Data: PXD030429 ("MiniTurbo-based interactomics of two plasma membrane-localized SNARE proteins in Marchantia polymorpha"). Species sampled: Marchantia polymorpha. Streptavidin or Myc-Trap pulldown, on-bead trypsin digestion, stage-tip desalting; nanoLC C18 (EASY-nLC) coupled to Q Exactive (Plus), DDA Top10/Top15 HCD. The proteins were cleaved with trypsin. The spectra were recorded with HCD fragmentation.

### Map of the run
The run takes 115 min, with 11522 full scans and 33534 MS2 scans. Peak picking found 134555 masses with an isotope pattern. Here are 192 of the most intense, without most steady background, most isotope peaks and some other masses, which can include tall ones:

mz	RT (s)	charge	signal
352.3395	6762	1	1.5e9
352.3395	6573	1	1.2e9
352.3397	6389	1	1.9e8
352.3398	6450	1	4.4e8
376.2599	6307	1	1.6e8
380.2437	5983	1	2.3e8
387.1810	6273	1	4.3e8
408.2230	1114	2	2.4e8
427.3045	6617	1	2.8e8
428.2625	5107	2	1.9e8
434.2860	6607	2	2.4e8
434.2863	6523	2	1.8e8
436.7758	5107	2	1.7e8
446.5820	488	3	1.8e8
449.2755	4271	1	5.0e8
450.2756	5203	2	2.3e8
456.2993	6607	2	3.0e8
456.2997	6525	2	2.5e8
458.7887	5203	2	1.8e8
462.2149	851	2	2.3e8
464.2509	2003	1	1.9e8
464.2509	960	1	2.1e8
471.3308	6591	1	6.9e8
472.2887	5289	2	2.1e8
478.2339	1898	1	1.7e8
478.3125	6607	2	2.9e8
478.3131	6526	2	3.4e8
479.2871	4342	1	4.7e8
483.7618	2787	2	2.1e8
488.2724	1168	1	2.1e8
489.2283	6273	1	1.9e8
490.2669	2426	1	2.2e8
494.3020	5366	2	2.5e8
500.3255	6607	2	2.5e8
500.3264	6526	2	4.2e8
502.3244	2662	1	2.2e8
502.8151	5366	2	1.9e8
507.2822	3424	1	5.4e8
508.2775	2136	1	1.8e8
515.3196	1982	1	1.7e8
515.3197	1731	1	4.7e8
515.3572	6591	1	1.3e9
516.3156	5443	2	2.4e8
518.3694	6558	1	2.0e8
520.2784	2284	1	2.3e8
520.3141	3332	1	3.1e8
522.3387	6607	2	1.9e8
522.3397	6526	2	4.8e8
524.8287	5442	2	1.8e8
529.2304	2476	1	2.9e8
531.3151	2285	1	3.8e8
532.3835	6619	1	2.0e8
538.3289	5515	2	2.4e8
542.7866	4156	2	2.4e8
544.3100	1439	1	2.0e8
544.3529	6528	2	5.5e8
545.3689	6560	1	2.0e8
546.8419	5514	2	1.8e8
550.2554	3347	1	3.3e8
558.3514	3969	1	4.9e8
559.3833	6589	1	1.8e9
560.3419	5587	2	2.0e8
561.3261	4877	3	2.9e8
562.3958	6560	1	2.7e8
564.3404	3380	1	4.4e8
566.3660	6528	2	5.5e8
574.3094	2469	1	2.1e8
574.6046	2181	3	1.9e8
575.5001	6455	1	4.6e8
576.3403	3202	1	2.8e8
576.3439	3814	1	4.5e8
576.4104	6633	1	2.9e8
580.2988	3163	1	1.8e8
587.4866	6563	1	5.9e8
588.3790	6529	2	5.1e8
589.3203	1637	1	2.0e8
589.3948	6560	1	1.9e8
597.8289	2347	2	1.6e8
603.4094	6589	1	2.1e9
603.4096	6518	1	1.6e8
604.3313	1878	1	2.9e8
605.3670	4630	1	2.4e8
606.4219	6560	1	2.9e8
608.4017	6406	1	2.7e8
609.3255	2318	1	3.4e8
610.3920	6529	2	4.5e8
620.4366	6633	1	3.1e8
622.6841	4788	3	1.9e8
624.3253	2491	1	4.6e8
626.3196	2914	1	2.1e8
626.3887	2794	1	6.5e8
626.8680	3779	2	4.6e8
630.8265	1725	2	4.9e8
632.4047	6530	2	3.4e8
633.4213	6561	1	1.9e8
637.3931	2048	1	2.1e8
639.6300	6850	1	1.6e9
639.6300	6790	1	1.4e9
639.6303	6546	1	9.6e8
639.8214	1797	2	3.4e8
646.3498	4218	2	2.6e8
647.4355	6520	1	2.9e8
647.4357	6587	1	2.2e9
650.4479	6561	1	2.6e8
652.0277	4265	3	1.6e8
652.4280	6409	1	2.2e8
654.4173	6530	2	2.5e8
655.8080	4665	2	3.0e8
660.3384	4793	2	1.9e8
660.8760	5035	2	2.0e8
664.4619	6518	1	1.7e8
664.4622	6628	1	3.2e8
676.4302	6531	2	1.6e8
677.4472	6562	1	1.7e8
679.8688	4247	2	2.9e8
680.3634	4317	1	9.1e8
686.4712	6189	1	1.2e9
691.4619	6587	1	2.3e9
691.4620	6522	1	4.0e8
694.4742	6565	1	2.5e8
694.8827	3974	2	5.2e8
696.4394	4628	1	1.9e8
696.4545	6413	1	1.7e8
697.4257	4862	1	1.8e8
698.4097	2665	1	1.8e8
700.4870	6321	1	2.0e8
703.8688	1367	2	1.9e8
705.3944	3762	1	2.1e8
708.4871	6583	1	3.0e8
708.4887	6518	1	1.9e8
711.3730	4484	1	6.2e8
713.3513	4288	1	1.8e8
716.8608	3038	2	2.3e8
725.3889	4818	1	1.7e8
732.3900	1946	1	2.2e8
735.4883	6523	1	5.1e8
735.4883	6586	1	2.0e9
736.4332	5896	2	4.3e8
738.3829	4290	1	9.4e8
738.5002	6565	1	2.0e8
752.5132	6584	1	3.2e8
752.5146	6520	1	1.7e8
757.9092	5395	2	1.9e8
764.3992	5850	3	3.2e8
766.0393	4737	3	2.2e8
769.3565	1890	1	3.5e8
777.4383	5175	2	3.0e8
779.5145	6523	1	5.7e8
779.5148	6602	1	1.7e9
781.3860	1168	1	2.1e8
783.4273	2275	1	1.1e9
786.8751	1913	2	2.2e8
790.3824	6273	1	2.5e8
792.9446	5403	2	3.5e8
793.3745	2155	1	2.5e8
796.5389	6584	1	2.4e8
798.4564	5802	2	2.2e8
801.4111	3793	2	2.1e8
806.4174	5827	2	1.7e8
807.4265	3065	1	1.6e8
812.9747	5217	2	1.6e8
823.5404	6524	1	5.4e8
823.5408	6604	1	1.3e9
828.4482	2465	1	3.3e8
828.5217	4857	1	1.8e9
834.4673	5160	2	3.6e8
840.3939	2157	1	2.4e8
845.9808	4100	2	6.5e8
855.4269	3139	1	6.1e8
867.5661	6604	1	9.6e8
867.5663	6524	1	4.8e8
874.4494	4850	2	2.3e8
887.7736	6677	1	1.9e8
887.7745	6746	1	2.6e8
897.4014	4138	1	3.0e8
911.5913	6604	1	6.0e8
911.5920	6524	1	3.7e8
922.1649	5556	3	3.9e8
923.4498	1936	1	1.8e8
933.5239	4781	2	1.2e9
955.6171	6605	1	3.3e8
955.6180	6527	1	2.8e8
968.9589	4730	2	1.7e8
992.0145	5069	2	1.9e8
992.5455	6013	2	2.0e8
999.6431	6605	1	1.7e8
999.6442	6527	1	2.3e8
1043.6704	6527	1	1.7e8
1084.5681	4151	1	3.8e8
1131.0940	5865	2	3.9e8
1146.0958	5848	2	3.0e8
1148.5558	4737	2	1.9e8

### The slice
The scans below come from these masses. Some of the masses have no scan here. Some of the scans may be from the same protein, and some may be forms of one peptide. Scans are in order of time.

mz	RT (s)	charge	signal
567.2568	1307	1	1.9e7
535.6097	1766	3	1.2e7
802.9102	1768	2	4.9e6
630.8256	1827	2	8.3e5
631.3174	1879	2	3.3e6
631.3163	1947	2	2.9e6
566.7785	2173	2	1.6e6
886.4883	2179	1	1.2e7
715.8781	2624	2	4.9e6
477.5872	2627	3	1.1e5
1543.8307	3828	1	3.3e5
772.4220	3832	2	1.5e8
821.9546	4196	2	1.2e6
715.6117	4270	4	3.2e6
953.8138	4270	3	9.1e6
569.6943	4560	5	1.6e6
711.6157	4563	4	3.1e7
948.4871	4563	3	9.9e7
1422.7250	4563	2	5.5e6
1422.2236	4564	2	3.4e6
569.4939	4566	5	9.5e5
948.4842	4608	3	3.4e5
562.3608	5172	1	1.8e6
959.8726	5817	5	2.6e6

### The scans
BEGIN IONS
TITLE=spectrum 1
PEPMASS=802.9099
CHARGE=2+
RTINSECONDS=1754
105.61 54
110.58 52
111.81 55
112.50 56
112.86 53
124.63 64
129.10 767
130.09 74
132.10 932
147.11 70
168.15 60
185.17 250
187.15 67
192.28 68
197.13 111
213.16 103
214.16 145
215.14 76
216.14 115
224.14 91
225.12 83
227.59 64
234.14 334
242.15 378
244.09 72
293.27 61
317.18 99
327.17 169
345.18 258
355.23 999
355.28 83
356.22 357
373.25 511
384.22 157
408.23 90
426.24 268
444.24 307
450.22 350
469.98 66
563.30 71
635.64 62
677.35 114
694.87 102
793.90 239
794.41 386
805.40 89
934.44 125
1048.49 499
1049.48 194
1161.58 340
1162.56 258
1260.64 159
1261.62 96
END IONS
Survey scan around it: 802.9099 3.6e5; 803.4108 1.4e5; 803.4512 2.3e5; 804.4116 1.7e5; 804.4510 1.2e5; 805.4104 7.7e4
First choice: ESKVINEQNISESK [99%]
Protein: ATP synthase subunit beta, chloroplastic (atpB, P06284)
Peak assignments:
129.10 → y_1-18
130.09 → y_1-17
147.11 → y_1
216.14 → y_2-18
234.14 → y_2
317.18 → a_3
327.17 → b_3-18
345.18 → b_3
426.24 → b_4-18
444.24 → b_4
450.22 → y_4
563.30 → y_5
677.35 → y_6
694.87 → y_12^2+
793.90 → precursor-18^2+
794.41 → precursor-17^2+
805.40 → y_7
934.44 → y_8
1048.49 → y_9
1161.58 → y_10
1260.64 → y_11

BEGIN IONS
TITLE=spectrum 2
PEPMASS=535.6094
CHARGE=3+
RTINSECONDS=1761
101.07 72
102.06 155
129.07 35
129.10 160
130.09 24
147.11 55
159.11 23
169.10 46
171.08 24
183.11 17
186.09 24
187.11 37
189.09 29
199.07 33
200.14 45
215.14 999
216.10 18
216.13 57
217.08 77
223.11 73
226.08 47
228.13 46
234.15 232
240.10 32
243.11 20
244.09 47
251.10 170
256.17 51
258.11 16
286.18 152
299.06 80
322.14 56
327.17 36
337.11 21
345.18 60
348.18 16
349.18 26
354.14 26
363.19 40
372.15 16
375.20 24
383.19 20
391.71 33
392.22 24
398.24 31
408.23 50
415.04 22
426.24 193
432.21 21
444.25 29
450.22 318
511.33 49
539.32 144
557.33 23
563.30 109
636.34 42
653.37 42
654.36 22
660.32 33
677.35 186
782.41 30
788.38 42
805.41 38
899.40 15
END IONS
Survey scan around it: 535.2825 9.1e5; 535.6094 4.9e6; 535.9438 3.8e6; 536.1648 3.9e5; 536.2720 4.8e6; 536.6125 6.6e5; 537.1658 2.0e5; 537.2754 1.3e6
Same neutral mass as scan 1, in a different charge state and at about the same time. Shared peaks include scan 1's b_3, b_4, y_1, y_2, y_4, y_5, y_6 and y_7.
First choice: ESKVINEQNISESK [99%]
Protein: ATP synthase subunit beta, chloroplastic (atpB, P06284)
Peak assignments:
101.07 → immonium Q
102.06 → a_1
129.10 → y_1-18
130.09 → y_1-17
147.11 → y_1
189.09 → a_2
199.07 → b_2-18
200.14 → IN-28 internal
216.10 → NE-28 internal
216.13 → y_2-18
217.08 → b_2
226.08 → NE-18 internal
228.13 → IN internal
234.15 → y_2
240.10 → EQ-18 internal
243.11 → QN internal
244.09 → NE internal
258.11 → EQ internal
327.17 → b_3-18
345.18 → b_3
354.14 → NEQ-18 internal
363.19 → y_3
372.15 → NEQ internal
391.71 → b_7-18^2+
426.24 → b_4-18
432.21 → y_4-18
444.25 → b_4
450.22 → y_4
539.32 → b_5-18
557.33 → b_5
563.30 → y_5
653.37 → b_6-18
660.32 → y_6-17
677.35 → y_6
782.41 → b_7-18
788.38 → y_7-17
805.41 → y_7

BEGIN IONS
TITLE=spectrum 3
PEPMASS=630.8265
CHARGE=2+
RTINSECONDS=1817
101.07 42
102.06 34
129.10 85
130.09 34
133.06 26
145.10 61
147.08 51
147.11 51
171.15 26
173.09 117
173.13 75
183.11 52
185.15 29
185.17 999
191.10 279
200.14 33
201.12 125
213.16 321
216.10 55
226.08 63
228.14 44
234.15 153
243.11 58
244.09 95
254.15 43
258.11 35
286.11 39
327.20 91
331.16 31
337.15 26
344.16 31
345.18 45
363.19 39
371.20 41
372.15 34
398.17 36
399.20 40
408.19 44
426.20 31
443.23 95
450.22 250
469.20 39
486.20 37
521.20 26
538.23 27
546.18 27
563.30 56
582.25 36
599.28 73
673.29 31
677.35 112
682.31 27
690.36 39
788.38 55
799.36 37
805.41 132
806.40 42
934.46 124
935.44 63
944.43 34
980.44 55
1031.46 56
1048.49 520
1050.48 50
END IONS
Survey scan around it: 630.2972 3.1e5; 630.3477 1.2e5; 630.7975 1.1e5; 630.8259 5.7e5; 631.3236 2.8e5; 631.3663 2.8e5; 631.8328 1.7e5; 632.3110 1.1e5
Against scan 1, the neutral mass is about 344.17 Da lighter. Recurring here: that scan's y_1, y_2, y_4, y_5, y_6, y_7, y_8 and y_9.
First choice: VINEQNISESK [99%]
Protein: ATP synthase subunit beta, chloroplastic (atpB, P06284)
Peak assignments:
101.07 → immonium Q
102.06 → immonium E
129.10 → y_1-18
130.09 → y_1-17
147.11 → y_1
173.13 → IS-28 internal
183.11 → IS-18 internal
185.17 → a_2
200.14 → IN-28 internal
201.12 → IS internal
213.16 → b_2
216.10 → NE-28 internal
226.08 → NE-18 internal
228.14 → IN internal
234.15 → y_2
243.11 → QN internal
244.09 → NE internal
258.11 → EQ internal
327.20 → b_3
345.18 → y_3-18
363.19 → y_3
372.15 → NEQ internal
443.23 → QNIS internal
450.22 → y_4
486.20 → NEQN internal
563.30 → y_5
677.35 → y_6
788.38 → y_7-17
805.41 → y_7
934.46 → y_8
1031.46 → y_9-17
1048.49 → y_9

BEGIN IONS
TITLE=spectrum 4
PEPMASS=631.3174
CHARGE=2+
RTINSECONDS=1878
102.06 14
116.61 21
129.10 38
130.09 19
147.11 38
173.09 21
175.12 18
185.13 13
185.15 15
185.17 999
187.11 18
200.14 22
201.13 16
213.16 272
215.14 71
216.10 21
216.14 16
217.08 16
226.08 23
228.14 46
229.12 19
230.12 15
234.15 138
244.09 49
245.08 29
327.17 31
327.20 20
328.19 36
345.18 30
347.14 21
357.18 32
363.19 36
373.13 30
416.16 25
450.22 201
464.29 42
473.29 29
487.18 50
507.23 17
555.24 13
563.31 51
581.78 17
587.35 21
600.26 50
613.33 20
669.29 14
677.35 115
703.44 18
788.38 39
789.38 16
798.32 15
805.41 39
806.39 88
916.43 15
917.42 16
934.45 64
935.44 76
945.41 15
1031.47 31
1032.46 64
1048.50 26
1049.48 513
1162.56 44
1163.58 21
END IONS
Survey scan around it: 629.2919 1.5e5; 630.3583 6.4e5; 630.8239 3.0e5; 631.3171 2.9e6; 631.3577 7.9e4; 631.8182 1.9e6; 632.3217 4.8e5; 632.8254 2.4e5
First choice: VINEQ[Deamidated]NISESK [50%] / VIN[Deamidated]EQNISESK [45%]
Protein: ATP synthase subunit beta, chloroplastic (atpB, P06284)
Peak assignments, assuming the first:
102.06 → immonium E
129.10 → y_1-18
130.09 → y_1-17
147.11 → y_1
185.17 → a_2
200.14 → IN-28 internal
201.13 → IS internal
213.16 → b_2
216.10 → NE-28 internal
216.14 → y_2-18
217.08 → SE internal
226.08 → NE-18 internal
228.14 → IN internal
234.15 → y_2
244.09 → NE internal
327.20 → b_3
345.18 → y_3-18
357.18 → INE internal
363.19 → y_3
373.13 → NEQ[Deamidated] internal
450.22 → y_4
487.18 → NEQ[Deamidated]N internal
563.31 → y_5
581.78 → y_10^2+
677.35 → y_6
788.38 → y_7-18
806.39 → y_7
917.42 → y_8-18
935.44 → y_8
1031.47 → y_9-18
1032.46 → y_9-17
1049.48 → y_9
1162.56 → y_10

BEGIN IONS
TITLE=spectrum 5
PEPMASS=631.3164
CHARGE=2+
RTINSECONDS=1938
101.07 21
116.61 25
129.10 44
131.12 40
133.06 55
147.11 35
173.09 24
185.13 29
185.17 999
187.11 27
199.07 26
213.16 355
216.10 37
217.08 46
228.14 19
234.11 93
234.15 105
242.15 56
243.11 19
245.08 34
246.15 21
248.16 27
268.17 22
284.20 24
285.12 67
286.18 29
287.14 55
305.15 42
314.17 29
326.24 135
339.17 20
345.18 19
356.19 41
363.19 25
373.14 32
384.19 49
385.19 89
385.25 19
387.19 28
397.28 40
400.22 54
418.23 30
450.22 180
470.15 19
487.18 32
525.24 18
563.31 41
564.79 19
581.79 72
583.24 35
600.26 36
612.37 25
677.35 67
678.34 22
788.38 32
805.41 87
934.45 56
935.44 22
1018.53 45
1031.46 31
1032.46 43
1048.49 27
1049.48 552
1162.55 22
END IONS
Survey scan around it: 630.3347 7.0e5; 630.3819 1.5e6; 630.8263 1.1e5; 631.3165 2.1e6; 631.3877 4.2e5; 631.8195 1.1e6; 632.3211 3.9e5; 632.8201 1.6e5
Compared with scan 3, this peptide measures about 0.98 Da heavier. The peaks in common include that scan's y_1, y_2, y_3, y_4, y_5, y_6, y_7 and y_8. Moved by the same mass: scan 3's y_9 to 1049.48.
First choice: VIN[Deamidated]EQNISESK [98%]
Protein: ATP synthase subunit beta, chloroplastic (atpB, P06284)
Peak assignments:
101.07 → immonium Q
129.10 → y_1-18
147.11 → y_1
185.17 → a_2
199.07 → SE-18 internal
213.16 → b_2
217.08 → SE internal
228.14 → NI internal
234.15 → y_2
243.11 → QN internal
245.08 → N[Deamidated]E internal
345.18 → y_3-18
356.19 → QNI internal
363.19 → y_3
373.14 → N[Deamidated]EQ internal
450.22 → y_4
487.18 → N[Deamidated]EQN internal
525.24 → y_9^2+
563.31 → y_5
581.79 → y_10^2+
677.35 → y_6
788.38 → y_7-17
805.41 → y_7
934.45 → y_8
1031.46 → y_9-18
1032.46 → y_9-17
1049.48 → y_9

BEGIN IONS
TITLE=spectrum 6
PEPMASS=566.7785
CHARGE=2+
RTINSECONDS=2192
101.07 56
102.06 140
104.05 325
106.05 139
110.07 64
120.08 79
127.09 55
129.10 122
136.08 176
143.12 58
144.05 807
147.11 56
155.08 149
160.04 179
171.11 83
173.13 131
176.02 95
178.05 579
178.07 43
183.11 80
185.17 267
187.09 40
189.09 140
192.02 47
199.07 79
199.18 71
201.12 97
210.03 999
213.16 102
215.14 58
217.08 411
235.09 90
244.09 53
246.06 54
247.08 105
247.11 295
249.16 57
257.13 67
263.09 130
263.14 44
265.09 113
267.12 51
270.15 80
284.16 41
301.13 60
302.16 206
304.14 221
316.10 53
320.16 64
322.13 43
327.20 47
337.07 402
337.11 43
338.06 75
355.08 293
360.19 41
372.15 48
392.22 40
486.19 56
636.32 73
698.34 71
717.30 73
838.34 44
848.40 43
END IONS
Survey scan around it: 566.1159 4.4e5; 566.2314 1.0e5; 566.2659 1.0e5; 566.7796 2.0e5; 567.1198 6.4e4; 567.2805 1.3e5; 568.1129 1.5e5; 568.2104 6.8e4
Relative to scan 3, this peptide measures about 128.10 Da lighter. Recurring here: scan 3's b_2 and b_3. Moved by the same mass: scan 3's y_2 to 106.05 (y_1 here), y_3 to 235.09 (y_2 here), y_4 to 322.13 (y_3 here).
First choice: VINEQNISES [80%]
Protein: ATP synthase subunit beta, chloroplastic (atpB, P06284), if the peptide is right
Peak assignments:
101.07 → immonium Q
102.06 → immonium E
106.05 → y_1
185.17 → a_2
213.16 → b_2
217.08 → y_2-18
235.09 → y_2
322.13 → y_3
327.20 → b_3

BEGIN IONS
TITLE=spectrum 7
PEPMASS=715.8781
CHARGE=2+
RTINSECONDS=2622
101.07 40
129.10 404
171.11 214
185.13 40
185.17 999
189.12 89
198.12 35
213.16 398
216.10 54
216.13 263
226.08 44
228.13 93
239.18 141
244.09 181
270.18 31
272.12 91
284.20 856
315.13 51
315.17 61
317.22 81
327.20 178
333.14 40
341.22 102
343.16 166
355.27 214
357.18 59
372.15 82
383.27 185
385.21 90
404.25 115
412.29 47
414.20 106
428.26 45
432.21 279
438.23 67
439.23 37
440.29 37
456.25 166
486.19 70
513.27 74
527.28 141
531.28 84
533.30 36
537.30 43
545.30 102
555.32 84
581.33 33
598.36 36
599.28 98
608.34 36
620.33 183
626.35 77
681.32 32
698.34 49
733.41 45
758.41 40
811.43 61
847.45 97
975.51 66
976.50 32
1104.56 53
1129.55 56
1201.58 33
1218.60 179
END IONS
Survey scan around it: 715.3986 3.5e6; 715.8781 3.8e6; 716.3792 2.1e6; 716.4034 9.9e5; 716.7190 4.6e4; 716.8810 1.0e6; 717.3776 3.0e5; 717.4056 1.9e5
Compared with scan 3, the neutral mass is about 170.10 Da heavier. The peaks in common include scan 3's b_2 and b_3. Shifted by that mass: that scan's y_1 to 317.22 (y_3 here), y_2 to 404.25 (y_4 here), y_3 to 533.30 (y_5 here), y_4 to 620.33 (y_6 here), y_5 to 733.41 (y_7 here).
First choice: VINEQNISESKVA [99%]
Protein: ATP synthase subunit beta, chloroplastic (atpB, P06284)
Peak assignments:
101.07 → immonium Q
171.11 → y_2-18
185.17 → a_2
189.12 → y_2
213.16 → b_2
315.17 → NIS internal
317.22 → y_3
327.20 → b_3
357.18 → INE internal
372.15 → NEQ internal
404.25 → y_4
432.21 → SESK internal
438.23 → b_4-18
456.25 → b_4
486.19 → NEQN internal
533.30 → y_5
620.33 → y_6
681.32 → b_6-17
698.34 → b_6
733.41 → y_7
811.43 → b_7
847.45 → y_8
975.51 → y_9
1104.56 → y_10
1201.58 → y_11-17
1218.60 → y_11

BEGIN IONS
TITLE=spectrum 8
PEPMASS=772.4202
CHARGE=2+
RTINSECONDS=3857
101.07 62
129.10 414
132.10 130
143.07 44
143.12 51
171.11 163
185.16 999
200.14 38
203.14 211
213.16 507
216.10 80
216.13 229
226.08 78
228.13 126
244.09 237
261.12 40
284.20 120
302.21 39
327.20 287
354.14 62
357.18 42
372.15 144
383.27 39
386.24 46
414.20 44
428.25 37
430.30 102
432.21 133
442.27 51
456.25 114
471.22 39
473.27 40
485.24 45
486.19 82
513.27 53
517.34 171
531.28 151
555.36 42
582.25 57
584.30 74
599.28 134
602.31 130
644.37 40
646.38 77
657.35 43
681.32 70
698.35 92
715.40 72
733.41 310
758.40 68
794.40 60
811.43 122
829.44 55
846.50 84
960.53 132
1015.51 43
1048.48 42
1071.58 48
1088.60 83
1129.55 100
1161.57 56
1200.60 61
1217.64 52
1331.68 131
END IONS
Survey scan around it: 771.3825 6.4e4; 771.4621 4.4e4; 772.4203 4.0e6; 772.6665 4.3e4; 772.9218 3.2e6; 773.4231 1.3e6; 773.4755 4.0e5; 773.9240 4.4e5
Relative to scan 7, this peptide measures about 113.08 Da heavier. Recurring here: that scan's b_2, b_3, b_4, b_6 and b_7. Shifted by that mass: scan 7's y_2 to 302.21 (y_3 here), y_3 to 430.30 (y_4 here), y_4 to 517.34 (y_5 here), y_5 to 646.38 (y_6 here), y_6 to 733.41 (y_7 here).
First choice: VINEQNISESKVAL [99%]
Protein: ATP synthase subunit beta, chloroplastic (atpB, P06284)
Peak assignments:
101.07 → immonium Q
132.10 → y_1
143.12 → VA-28 internal
171.11 → VA internal
185.16 → a_2
200.14 → IN-28 internal
203.14 → y_2
213.16 → b_2
216.10 → NE-28 internal
216.13 → SK internal
226.08 → NE-18 internal
228.13 → IN internal
244.09 → NE internal
284.20 → y_3-18
302.21 → y_3
327.20 → b_3
354.14 → NEQ-18 internal
357.18 → INE internal
372.15 → NEQ internal
386.24 → SKVA internal
428.25 → a_4
430.30 → y_4
432.21 → SESK internal
456.25 → b_4
485.24 → INEQ internal
486.19 → NEQN internal
517.34 → y_5
584.30 → b_5
646.38 → y_6
681.32 → b_6-17
698.35 → b_6
715.40 → y_7-18
733.41 → y_7
794.40 → b_7-17
811.43 → b_7
846.50 → y_8
960.53 → y_9
1088.60 → y_10
1217.64 → y_11
1331.68 → y_12

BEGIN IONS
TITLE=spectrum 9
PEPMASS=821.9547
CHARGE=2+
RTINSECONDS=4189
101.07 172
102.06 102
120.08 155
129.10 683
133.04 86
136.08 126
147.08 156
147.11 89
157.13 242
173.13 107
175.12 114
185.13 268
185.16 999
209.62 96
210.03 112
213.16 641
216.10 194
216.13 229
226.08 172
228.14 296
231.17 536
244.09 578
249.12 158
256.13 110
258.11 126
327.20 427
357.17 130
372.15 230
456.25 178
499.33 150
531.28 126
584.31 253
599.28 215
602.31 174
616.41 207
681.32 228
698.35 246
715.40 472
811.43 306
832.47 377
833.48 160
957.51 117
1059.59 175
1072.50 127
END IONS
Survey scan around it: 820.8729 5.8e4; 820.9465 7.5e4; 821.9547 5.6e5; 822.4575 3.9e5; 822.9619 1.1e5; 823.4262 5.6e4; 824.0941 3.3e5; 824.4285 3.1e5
Against scan 8, this peptide measures about 99.07 Da heavier. The peaks in common include that scan's b_2, b_3, b_4, b_5, b_6 and b_7. Shifted by that mass: scan 8's y_1 to 231.17 (y_2 here), y_5 to 616.41 (y_6 here), y_7 to 832.47 (y_8 here), y_9 to 1059.59 (y_10 here).
First choice: VINEQNISESKVALV [99%]
Protein: ATP synthase subunit beta, chloroplastic (atpB, P06284)
Peak assignments:
101.07 → immonium Q
102.06 → immonium E
157.13 → AL-28 internal
185.13 → AL internal
185.16 → a_2
213.16 → b_2
216.10 → NE-28 internal
216.13 → SK internal
226.08 → NE-18 internal
228.14 → IN internal
231.17 → y_2
244.09 → NE internal
258.11 → EQ internal
327.20 → b_3
357.17 → INE internal
372.15 → NEQ internal
456.25 → b_4
584.31 → b_5
616.41 → y_6
681.32 → b_6-17
698.35 → b_6
811.43 → b_7
832.47 → y_8
1059.59 → y_10

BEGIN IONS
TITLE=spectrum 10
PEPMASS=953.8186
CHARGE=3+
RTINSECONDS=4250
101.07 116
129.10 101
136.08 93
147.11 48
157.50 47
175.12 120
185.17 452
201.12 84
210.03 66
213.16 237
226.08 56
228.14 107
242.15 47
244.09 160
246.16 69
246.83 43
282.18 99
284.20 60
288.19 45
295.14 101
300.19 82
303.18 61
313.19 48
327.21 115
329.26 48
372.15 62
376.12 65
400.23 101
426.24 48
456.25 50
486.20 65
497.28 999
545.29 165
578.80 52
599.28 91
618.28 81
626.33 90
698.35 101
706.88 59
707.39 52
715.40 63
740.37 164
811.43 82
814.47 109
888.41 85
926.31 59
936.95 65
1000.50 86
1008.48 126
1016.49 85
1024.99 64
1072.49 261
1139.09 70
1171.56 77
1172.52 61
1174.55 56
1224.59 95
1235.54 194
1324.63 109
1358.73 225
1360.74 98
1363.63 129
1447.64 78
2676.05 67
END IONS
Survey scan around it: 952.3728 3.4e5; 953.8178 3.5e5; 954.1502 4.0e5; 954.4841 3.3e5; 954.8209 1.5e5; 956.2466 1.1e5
Compared with scan 9, the neutral mass is about 1216.54 Da heavier. Shared peaks include that scan's b_2, b_3, b_4, b_6 and b_7.
First choice: VINEQNISESKVALVYGQM[Oxidation]NEPPGAR [99%]
Protein: ATP synthase subunit beta, chloroplastic (atpB, P06284)
Peak assignments:
101.07 → immonium Q
136.08 → immonium Y
175.12 → y_1
185.17 → a_2
201.12 → IS internal
213.16 → b_2
226.08 → NE-18 internal
228.14 → IN internal
244.09 → NE internal
246.16 → y_2
284.20 → VAL internal
303.18 → y_3
327.21 → b_3
372.15 → NEQ internal
400.23 → y_4
456.25 → b_4
486.20 → NEQN internal
497.28 → y_5
618.28 → y_11^2+
626.33 → y_6
698.35 → b_6
706.88 → b_13^2+
740.37 → y_7
811.43 → b_7
1016.49 → y_19-17^2+
1072.49 → y_10
1235.54 → y_11

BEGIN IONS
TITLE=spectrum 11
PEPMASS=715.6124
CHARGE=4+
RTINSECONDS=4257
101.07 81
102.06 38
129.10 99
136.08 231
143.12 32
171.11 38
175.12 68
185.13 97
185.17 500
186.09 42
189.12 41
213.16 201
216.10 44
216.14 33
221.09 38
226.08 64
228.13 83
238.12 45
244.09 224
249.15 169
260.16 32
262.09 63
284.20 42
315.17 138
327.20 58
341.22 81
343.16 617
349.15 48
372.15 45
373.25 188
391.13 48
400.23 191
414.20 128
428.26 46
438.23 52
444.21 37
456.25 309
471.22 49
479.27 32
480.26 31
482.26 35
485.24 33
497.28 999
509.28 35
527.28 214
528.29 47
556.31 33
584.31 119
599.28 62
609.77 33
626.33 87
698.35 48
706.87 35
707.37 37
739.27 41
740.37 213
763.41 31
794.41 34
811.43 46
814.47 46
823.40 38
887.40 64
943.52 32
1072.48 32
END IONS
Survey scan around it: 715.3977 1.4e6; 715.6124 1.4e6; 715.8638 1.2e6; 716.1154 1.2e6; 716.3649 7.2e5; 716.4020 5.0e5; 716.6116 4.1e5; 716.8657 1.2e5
The same neutral mass as scan 10, in a different charge state and at about the same time. Recurring here: that scan's b_7, b_13^2+, y_1, y_4, y_5, y_6, y_7 and y_10.
First choice: VINEQNISESKVALVYGQM[Oxidation]NEPPGAR [99%]
Protein: ATP synthase subunit beta, chloroplastic (atpB, P06284)
Peak assignments:
101.07 → immonium Q
102.06 → immonium E
136.08 → immonium Y
143.12 → VA-28 internal
171.11 → VA internal
175.12 → y_1
185.13 → AL internal
185.17 → a_2
186.09 → GQ internal
213.16 → b_2
216.10 → NE-28 internal
216.14 → SK internal
221.09 → YG internal
226.08 → NE-18 internal
228.13 → IN internal
244.09 → NE internal
249.15 → y_5^2+
262.09 → M[Oxidation]N internal
284.20 → VAL internal
315.17 → NIS internal
327.20 → b_3
349.15 → YGQ internal
372.15 → NEQ internal
391.13 → M[Oxidation]NE internal
400.23 → y_4
438.23 → b_4-18
444.21 → y_8^2+
456.25 → b_4
480.26 → y_5-17
485.24 → INEQ internal
497.28 → y_5
556.31 → a_5
584.31 → b_5
609.77 → y_11-17^2+
626.33 → y_6
698.35 → b_6
706.87 → b_13^2+
707.37 → b_13^2+ iso1
740.37 → y_7
763.41 → b_14^2+
794.41 → b_7-17
811.43 → b_7
823.40 → y_8-64
887.40 → y_8
1072.48 → y_10

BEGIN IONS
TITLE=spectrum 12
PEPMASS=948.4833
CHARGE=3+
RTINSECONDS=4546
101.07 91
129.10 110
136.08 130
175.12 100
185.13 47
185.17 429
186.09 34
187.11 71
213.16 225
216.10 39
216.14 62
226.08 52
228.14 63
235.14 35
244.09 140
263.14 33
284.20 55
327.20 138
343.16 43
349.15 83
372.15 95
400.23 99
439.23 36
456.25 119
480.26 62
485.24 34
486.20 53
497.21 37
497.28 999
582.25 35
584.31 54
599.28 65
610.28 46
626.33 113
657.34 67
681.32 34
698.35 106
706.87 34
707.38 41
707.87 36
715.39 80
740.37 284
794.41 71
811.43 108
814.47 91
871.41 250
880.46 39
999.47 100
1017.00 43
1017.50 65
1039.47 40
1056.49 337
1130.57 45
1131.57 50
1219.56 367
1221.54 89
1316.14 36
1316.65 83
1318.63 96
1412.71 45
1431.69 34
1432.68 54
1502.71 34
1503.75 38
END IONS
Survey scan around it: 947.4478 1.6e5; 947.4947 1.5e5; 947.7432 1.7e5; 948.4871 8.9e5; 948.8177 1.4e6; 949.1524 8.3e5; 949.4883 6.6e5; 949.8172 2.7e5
Against scan 11, the neutral mass is about 15.99 Da lighter. Recurring here: scan 11's b_6, b_7, b_13^2+, y_1, y_4, y_5, y_6 and y_7. Moved by the same mass: scan 11's y_8 to 871.41, y_10 to 1056.49.
First choice: VINEQNISESKVALVYGQMNEPPGAR [99%]
Protein: ATP synthase subunit beta, chloroplastic (atpB, P06284)
Peak assignments:
101.07 → immonium Q
136.08 → immonium Y
175.12 → y_1
185.13 → AL internal
185.17 → a_2
186.09 → GQ internal
213.16 → b_2
216.10 → NE-28 internal
216.14 → SK internal
226.08 → NE-18 internal
228.14 → IN internal
235.14 → VY-28 internal
244.09 → NE internal
263.14 → VY internal
284.20 → VAL internal
327.20 → b_3
349.15 → YGQ internal
372.15 → NEQ internal
400.23 → y_4
456.25 → b_4
480.26 → y_5-17
485.24 → INEQ internal
486.20 → NEQN internal
497.28 → y_5
584.31 → b_5
610.28 → y_11^2+
626.33 → y_6
681.32 → b_6-17
698.35 → b_6
706.87 → b_13^2+
707.38 → b_13^2+ iso1
740.37 → y_7
794.41 → b_7-17
811.43 → b_7
871.41 → y_8
999.47 → y_9
1017.00 → y_19^2+
1017.50 → y_19^2+ iso1
1039.47 → y_10-17
1056.49 → y_10
1130.57 → y_21^2+
1219.56 → y_11
1316.14 → y_24^2+
1318.63 → y_12

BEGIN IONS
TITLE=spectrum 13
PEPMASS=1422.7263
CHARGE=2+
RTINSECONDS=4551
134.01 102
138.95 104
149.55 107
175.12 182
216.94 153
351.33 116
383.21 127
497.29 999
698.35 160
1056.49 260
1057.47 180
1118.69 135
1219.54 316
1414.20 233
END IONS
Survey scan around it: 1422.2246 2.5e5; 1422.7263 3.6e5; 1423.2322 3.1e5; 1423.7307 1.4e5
First choice: VINEQNISESKVALVYGQMNEPPGAR with an M+1 precursor [60%]
Protein: ATP synthase subunit beta, chloroplastic (atpB, P06284), if the peptide is right
Peak assignments:
175.12 → y_1
383.21 → y_4-17
497.29 → y_5
698.35 → b_6
1056.49 → y_10

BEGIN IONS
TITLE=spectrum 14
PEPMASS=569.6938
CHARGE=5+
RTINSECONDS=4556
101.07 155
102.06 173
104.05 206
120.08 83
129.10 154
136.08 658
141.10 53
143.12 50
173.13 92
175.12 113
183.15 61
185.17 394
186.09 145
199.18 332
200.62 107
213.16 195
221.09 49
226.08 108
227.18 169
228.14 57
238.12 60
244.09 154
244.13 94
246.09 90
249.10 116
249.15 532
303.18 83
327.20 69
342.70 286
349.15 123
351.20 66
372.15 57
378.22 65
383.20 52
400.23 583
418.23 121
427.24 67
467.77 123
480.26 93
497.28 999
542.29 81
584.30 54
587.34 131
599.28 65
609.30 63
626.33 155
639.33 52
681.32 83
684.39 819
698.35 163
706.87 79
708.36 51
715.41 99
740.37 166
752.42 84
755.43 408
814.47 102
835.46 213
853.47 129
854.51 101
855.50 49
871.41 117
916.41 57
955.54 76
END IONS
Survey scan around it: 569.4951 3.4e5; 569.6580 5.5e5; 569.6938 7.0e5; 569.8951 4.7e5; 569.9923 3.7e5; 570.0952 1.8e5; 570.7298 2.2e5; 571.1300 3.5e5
First choice: VINEQNISESKVALVYGQMNEPPGAR with an M+1 precursor [90%]
Protein: ATP synthase subunit beta, chloroplastic (atpB, P06284)
Peak assignments:
101.07 → immonium Q
102.06 → immonium E
104.05 → immonium M
136.08 → immonium Y
175.12 → y_1
185.17 → a_2
186.09 → GQ internal
200.62 → y_4^2+
213.16 → b_2
221.09 → YG internal
226.08 → NE-18 internal
228.14 → IN internal
244.09 → NE internal
246.09 → MN internal
249.15 → y_5^2+
303.18 → y_3
327.20 → b_3
349.15 → YGQ internal
372.15 → NEQ internal
383.20 → y_4-17
400.23 → y_4
480.26 → y_5-17
497.28 → y_5
584.30 → b_5
609.30 → y_6-17
626.33 → y_6
681.32 → b_6-17
698.35 → b_6
706.87 → b_13^2+
740.37 → y_7
871.41 → y_8

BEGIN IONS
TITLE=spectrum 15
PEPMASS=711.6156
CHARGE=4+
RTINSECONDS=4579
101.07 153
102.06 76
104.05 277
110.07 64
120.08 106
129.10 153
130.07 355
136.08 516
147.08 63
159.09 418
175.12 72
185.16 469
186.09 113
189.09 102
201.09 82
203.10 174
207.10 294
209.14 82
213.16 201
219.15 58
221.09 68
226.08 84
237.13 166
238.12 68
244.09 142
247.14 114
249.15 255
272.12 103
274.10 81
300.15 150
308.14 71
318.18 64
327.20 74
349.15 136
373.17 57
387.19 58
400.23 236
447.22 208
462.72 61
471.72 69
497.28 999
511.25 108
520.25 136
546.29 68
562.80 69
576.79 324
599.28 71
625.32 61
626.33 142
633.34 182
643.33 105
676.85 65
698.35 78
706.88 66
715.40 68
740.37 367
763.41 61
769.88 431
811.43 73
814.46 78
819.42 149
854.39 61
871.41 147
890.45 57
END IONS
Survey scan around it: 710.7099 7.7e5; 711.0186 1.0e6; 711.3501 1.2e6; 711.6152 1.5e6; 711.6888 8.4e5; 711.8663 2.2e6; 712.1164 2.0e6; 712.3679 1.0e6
The same neutral mass as scan 12, in a different charge state. Shared peaks include that scan's b_7, b_13^2+, y_1, y_4, y_5, y_6, y_7 and y_8.
First choice: VINEQNISESKVALVYGQMNEPPGAR [90%]
Protein: ATP synthase subunit beta, chloroplastic (atpB, P06284)
Peak assignments:
101.07 → immonium Q
102.06 → immonium E
104.05 → immonium M
136.08 → immonium Y
175.12 → y_1
185.16 → a_2
186.09 → GQ internal
213.16 → b_2
221.09 → YG internal
226.08 → NE-18 internal
244.09 → NE internal
249.15 → y_5^2+
327.20 → b_3
349.15 → YGQ internal
400.23 → y_4
497.28 → y_5
626.33 → y_6
698.35 → b_6
706.88 → b_13^2+
740.37 → y_7
763.41 → b_14^2+
811.43 → b_7
854.39 → y_8-17
871.41 → y_8

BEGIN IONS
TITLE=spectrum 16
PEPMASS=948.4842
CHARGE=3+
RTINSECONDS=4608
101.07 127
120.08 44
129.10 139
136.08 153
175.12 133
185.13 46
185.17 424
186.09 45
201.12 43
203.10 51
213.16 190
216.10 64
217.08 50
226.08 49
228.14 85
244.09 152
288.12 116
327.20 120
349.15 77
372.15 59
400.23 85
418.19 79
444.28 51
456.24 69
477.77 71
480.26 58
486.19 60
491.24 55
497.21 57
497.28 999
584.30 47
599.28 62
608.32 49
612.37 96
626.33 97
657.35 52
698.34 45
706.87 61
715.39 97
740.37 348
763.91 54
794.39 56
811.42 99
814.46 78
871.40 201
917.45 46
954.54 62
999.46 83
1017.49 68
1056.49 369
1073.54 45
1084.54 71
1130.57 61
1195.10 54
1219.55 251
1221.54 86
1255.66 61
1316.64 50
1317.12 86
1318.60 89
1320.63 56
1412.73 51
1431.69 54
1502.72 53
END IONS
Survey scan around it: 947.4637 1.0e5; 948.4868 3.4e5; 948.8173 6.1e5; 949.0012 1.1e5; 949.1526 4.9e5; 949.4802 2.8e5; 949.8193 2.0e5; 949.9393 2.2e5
The same neutral mass as scan 15, at another charge and at about the same time. Recurring here: scan 15's b_7, b_13^2+, y_1, y_4, y_5, y_6, y_7 and y_8.
First choice: VINEQNISESKVALVYGQMNEPPGAR [99%]
Protein: ATP synthase subunit beta, chloroplastic (atpB, P06284)
Peak assignments:
101.07 → immonium Q
136.08 → immonium Y
175.12 → y_1
185.13 → AL internal
185.17 → a_2
186.09 → GQ internal
201.12 → IS internal
213.16 → b_2
216.10 → NE-28 internal
217.08 → SE internal
226.08 → NE-18 internal
228.14 → IN internal
244.09 → NE internal
327.20 → b_3
349.15 → YGQ internal
372.15 → NEQ internal
400.23 → y_4
456.24 → b_4
480.26 → y_5-17
486.19 → NEQN internal
491.24 → y_9-18^2+
497.28 → y_5
584.30 → b_5
608.32 → y_6-18
626.33 → y_6
698.34 → b_6
706.87 → b_13^2+
740.37 → y_7
794.39 → b_7-17
811.42 → b_7
871.40 → y_8
999.46 → y_9
1056.49 → y_10
1073.54 → y_20^2+
1130.57 → y_21^2+
1219.55 → y_11
1318.60 → y_12
1412.73 → b_13
1431.69 → y_13
1502.72 → y_14

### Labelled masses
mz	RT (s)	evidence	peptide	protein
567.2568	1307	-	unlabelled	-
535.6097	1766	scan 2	ESKVINEQNISESK	atpB
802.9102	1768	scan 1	ESKVINEQNISESK	atpB
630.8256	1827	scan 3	VINEQNISESK	atpB
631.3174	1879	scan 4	VINEQ[Deamidated]NISESK (site uncertain)	atpB
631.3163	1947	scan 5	VIN[Deamidated]EQNISESK	atpB
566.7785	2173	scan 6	VINEQNISES (uncertain)	atpB, if the peptide is right
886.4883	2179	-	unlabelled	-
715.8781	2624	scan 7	VINEQNISESKVA	atpB
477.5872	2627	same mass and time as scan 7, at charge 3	VINEQNISESKVA	atpB
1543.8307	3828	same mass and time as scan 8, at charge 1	VINEQNISESKVAL	atpB
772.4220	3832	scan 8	VINEQNISESKVAL	atpB
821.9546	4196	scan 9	VINEQNISESKVALV	atpB
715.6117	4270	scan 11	VINEQNISESKVALVYGQM[Oxidation]NEPPGAR	atpB
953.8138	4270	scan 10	VINEQNISESKVALVYGQM[Oxidation]NEPPGAR	atpB
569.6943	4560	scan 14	VINEQNISESKVALVYGQMNEPPGAR with an M+1 precursor	atpB
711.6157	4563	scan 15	VINEQNISESKVALVYGQMNEPPGAR	atpB
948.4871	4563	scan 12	VINEQNISESKVALVYGQMNEPPGAR	atpB
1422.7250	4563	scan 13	VINEQNISESKVALVYGQMNEPPGAR with an M+1 precursor (uncertain)	atpB, if the peptide is right
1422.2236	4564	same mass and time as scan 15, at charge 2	VINEQNISESKVALVYGQMNEPPGAR	atpB
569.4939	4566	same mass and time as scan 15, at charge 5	VINEQNISESKVALVYGQMNEPPGAR	atpB
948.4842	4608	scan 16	VINEQNISESKVALVYGQMNEPPGAR	atpB
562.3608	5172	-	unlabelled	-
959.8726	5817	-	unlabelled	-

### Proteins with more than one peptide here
- Scans 1, 2, 3, 4, 5, 7, 8, 9, 10, 11, 12, 14, 15 and 16: 6 peptides of ATP synthase subunit beta, chloroplastic (atpB, P06284). These scans cover residues 216-244 of its 492 residues. Scans 6 and 13 may belong here too.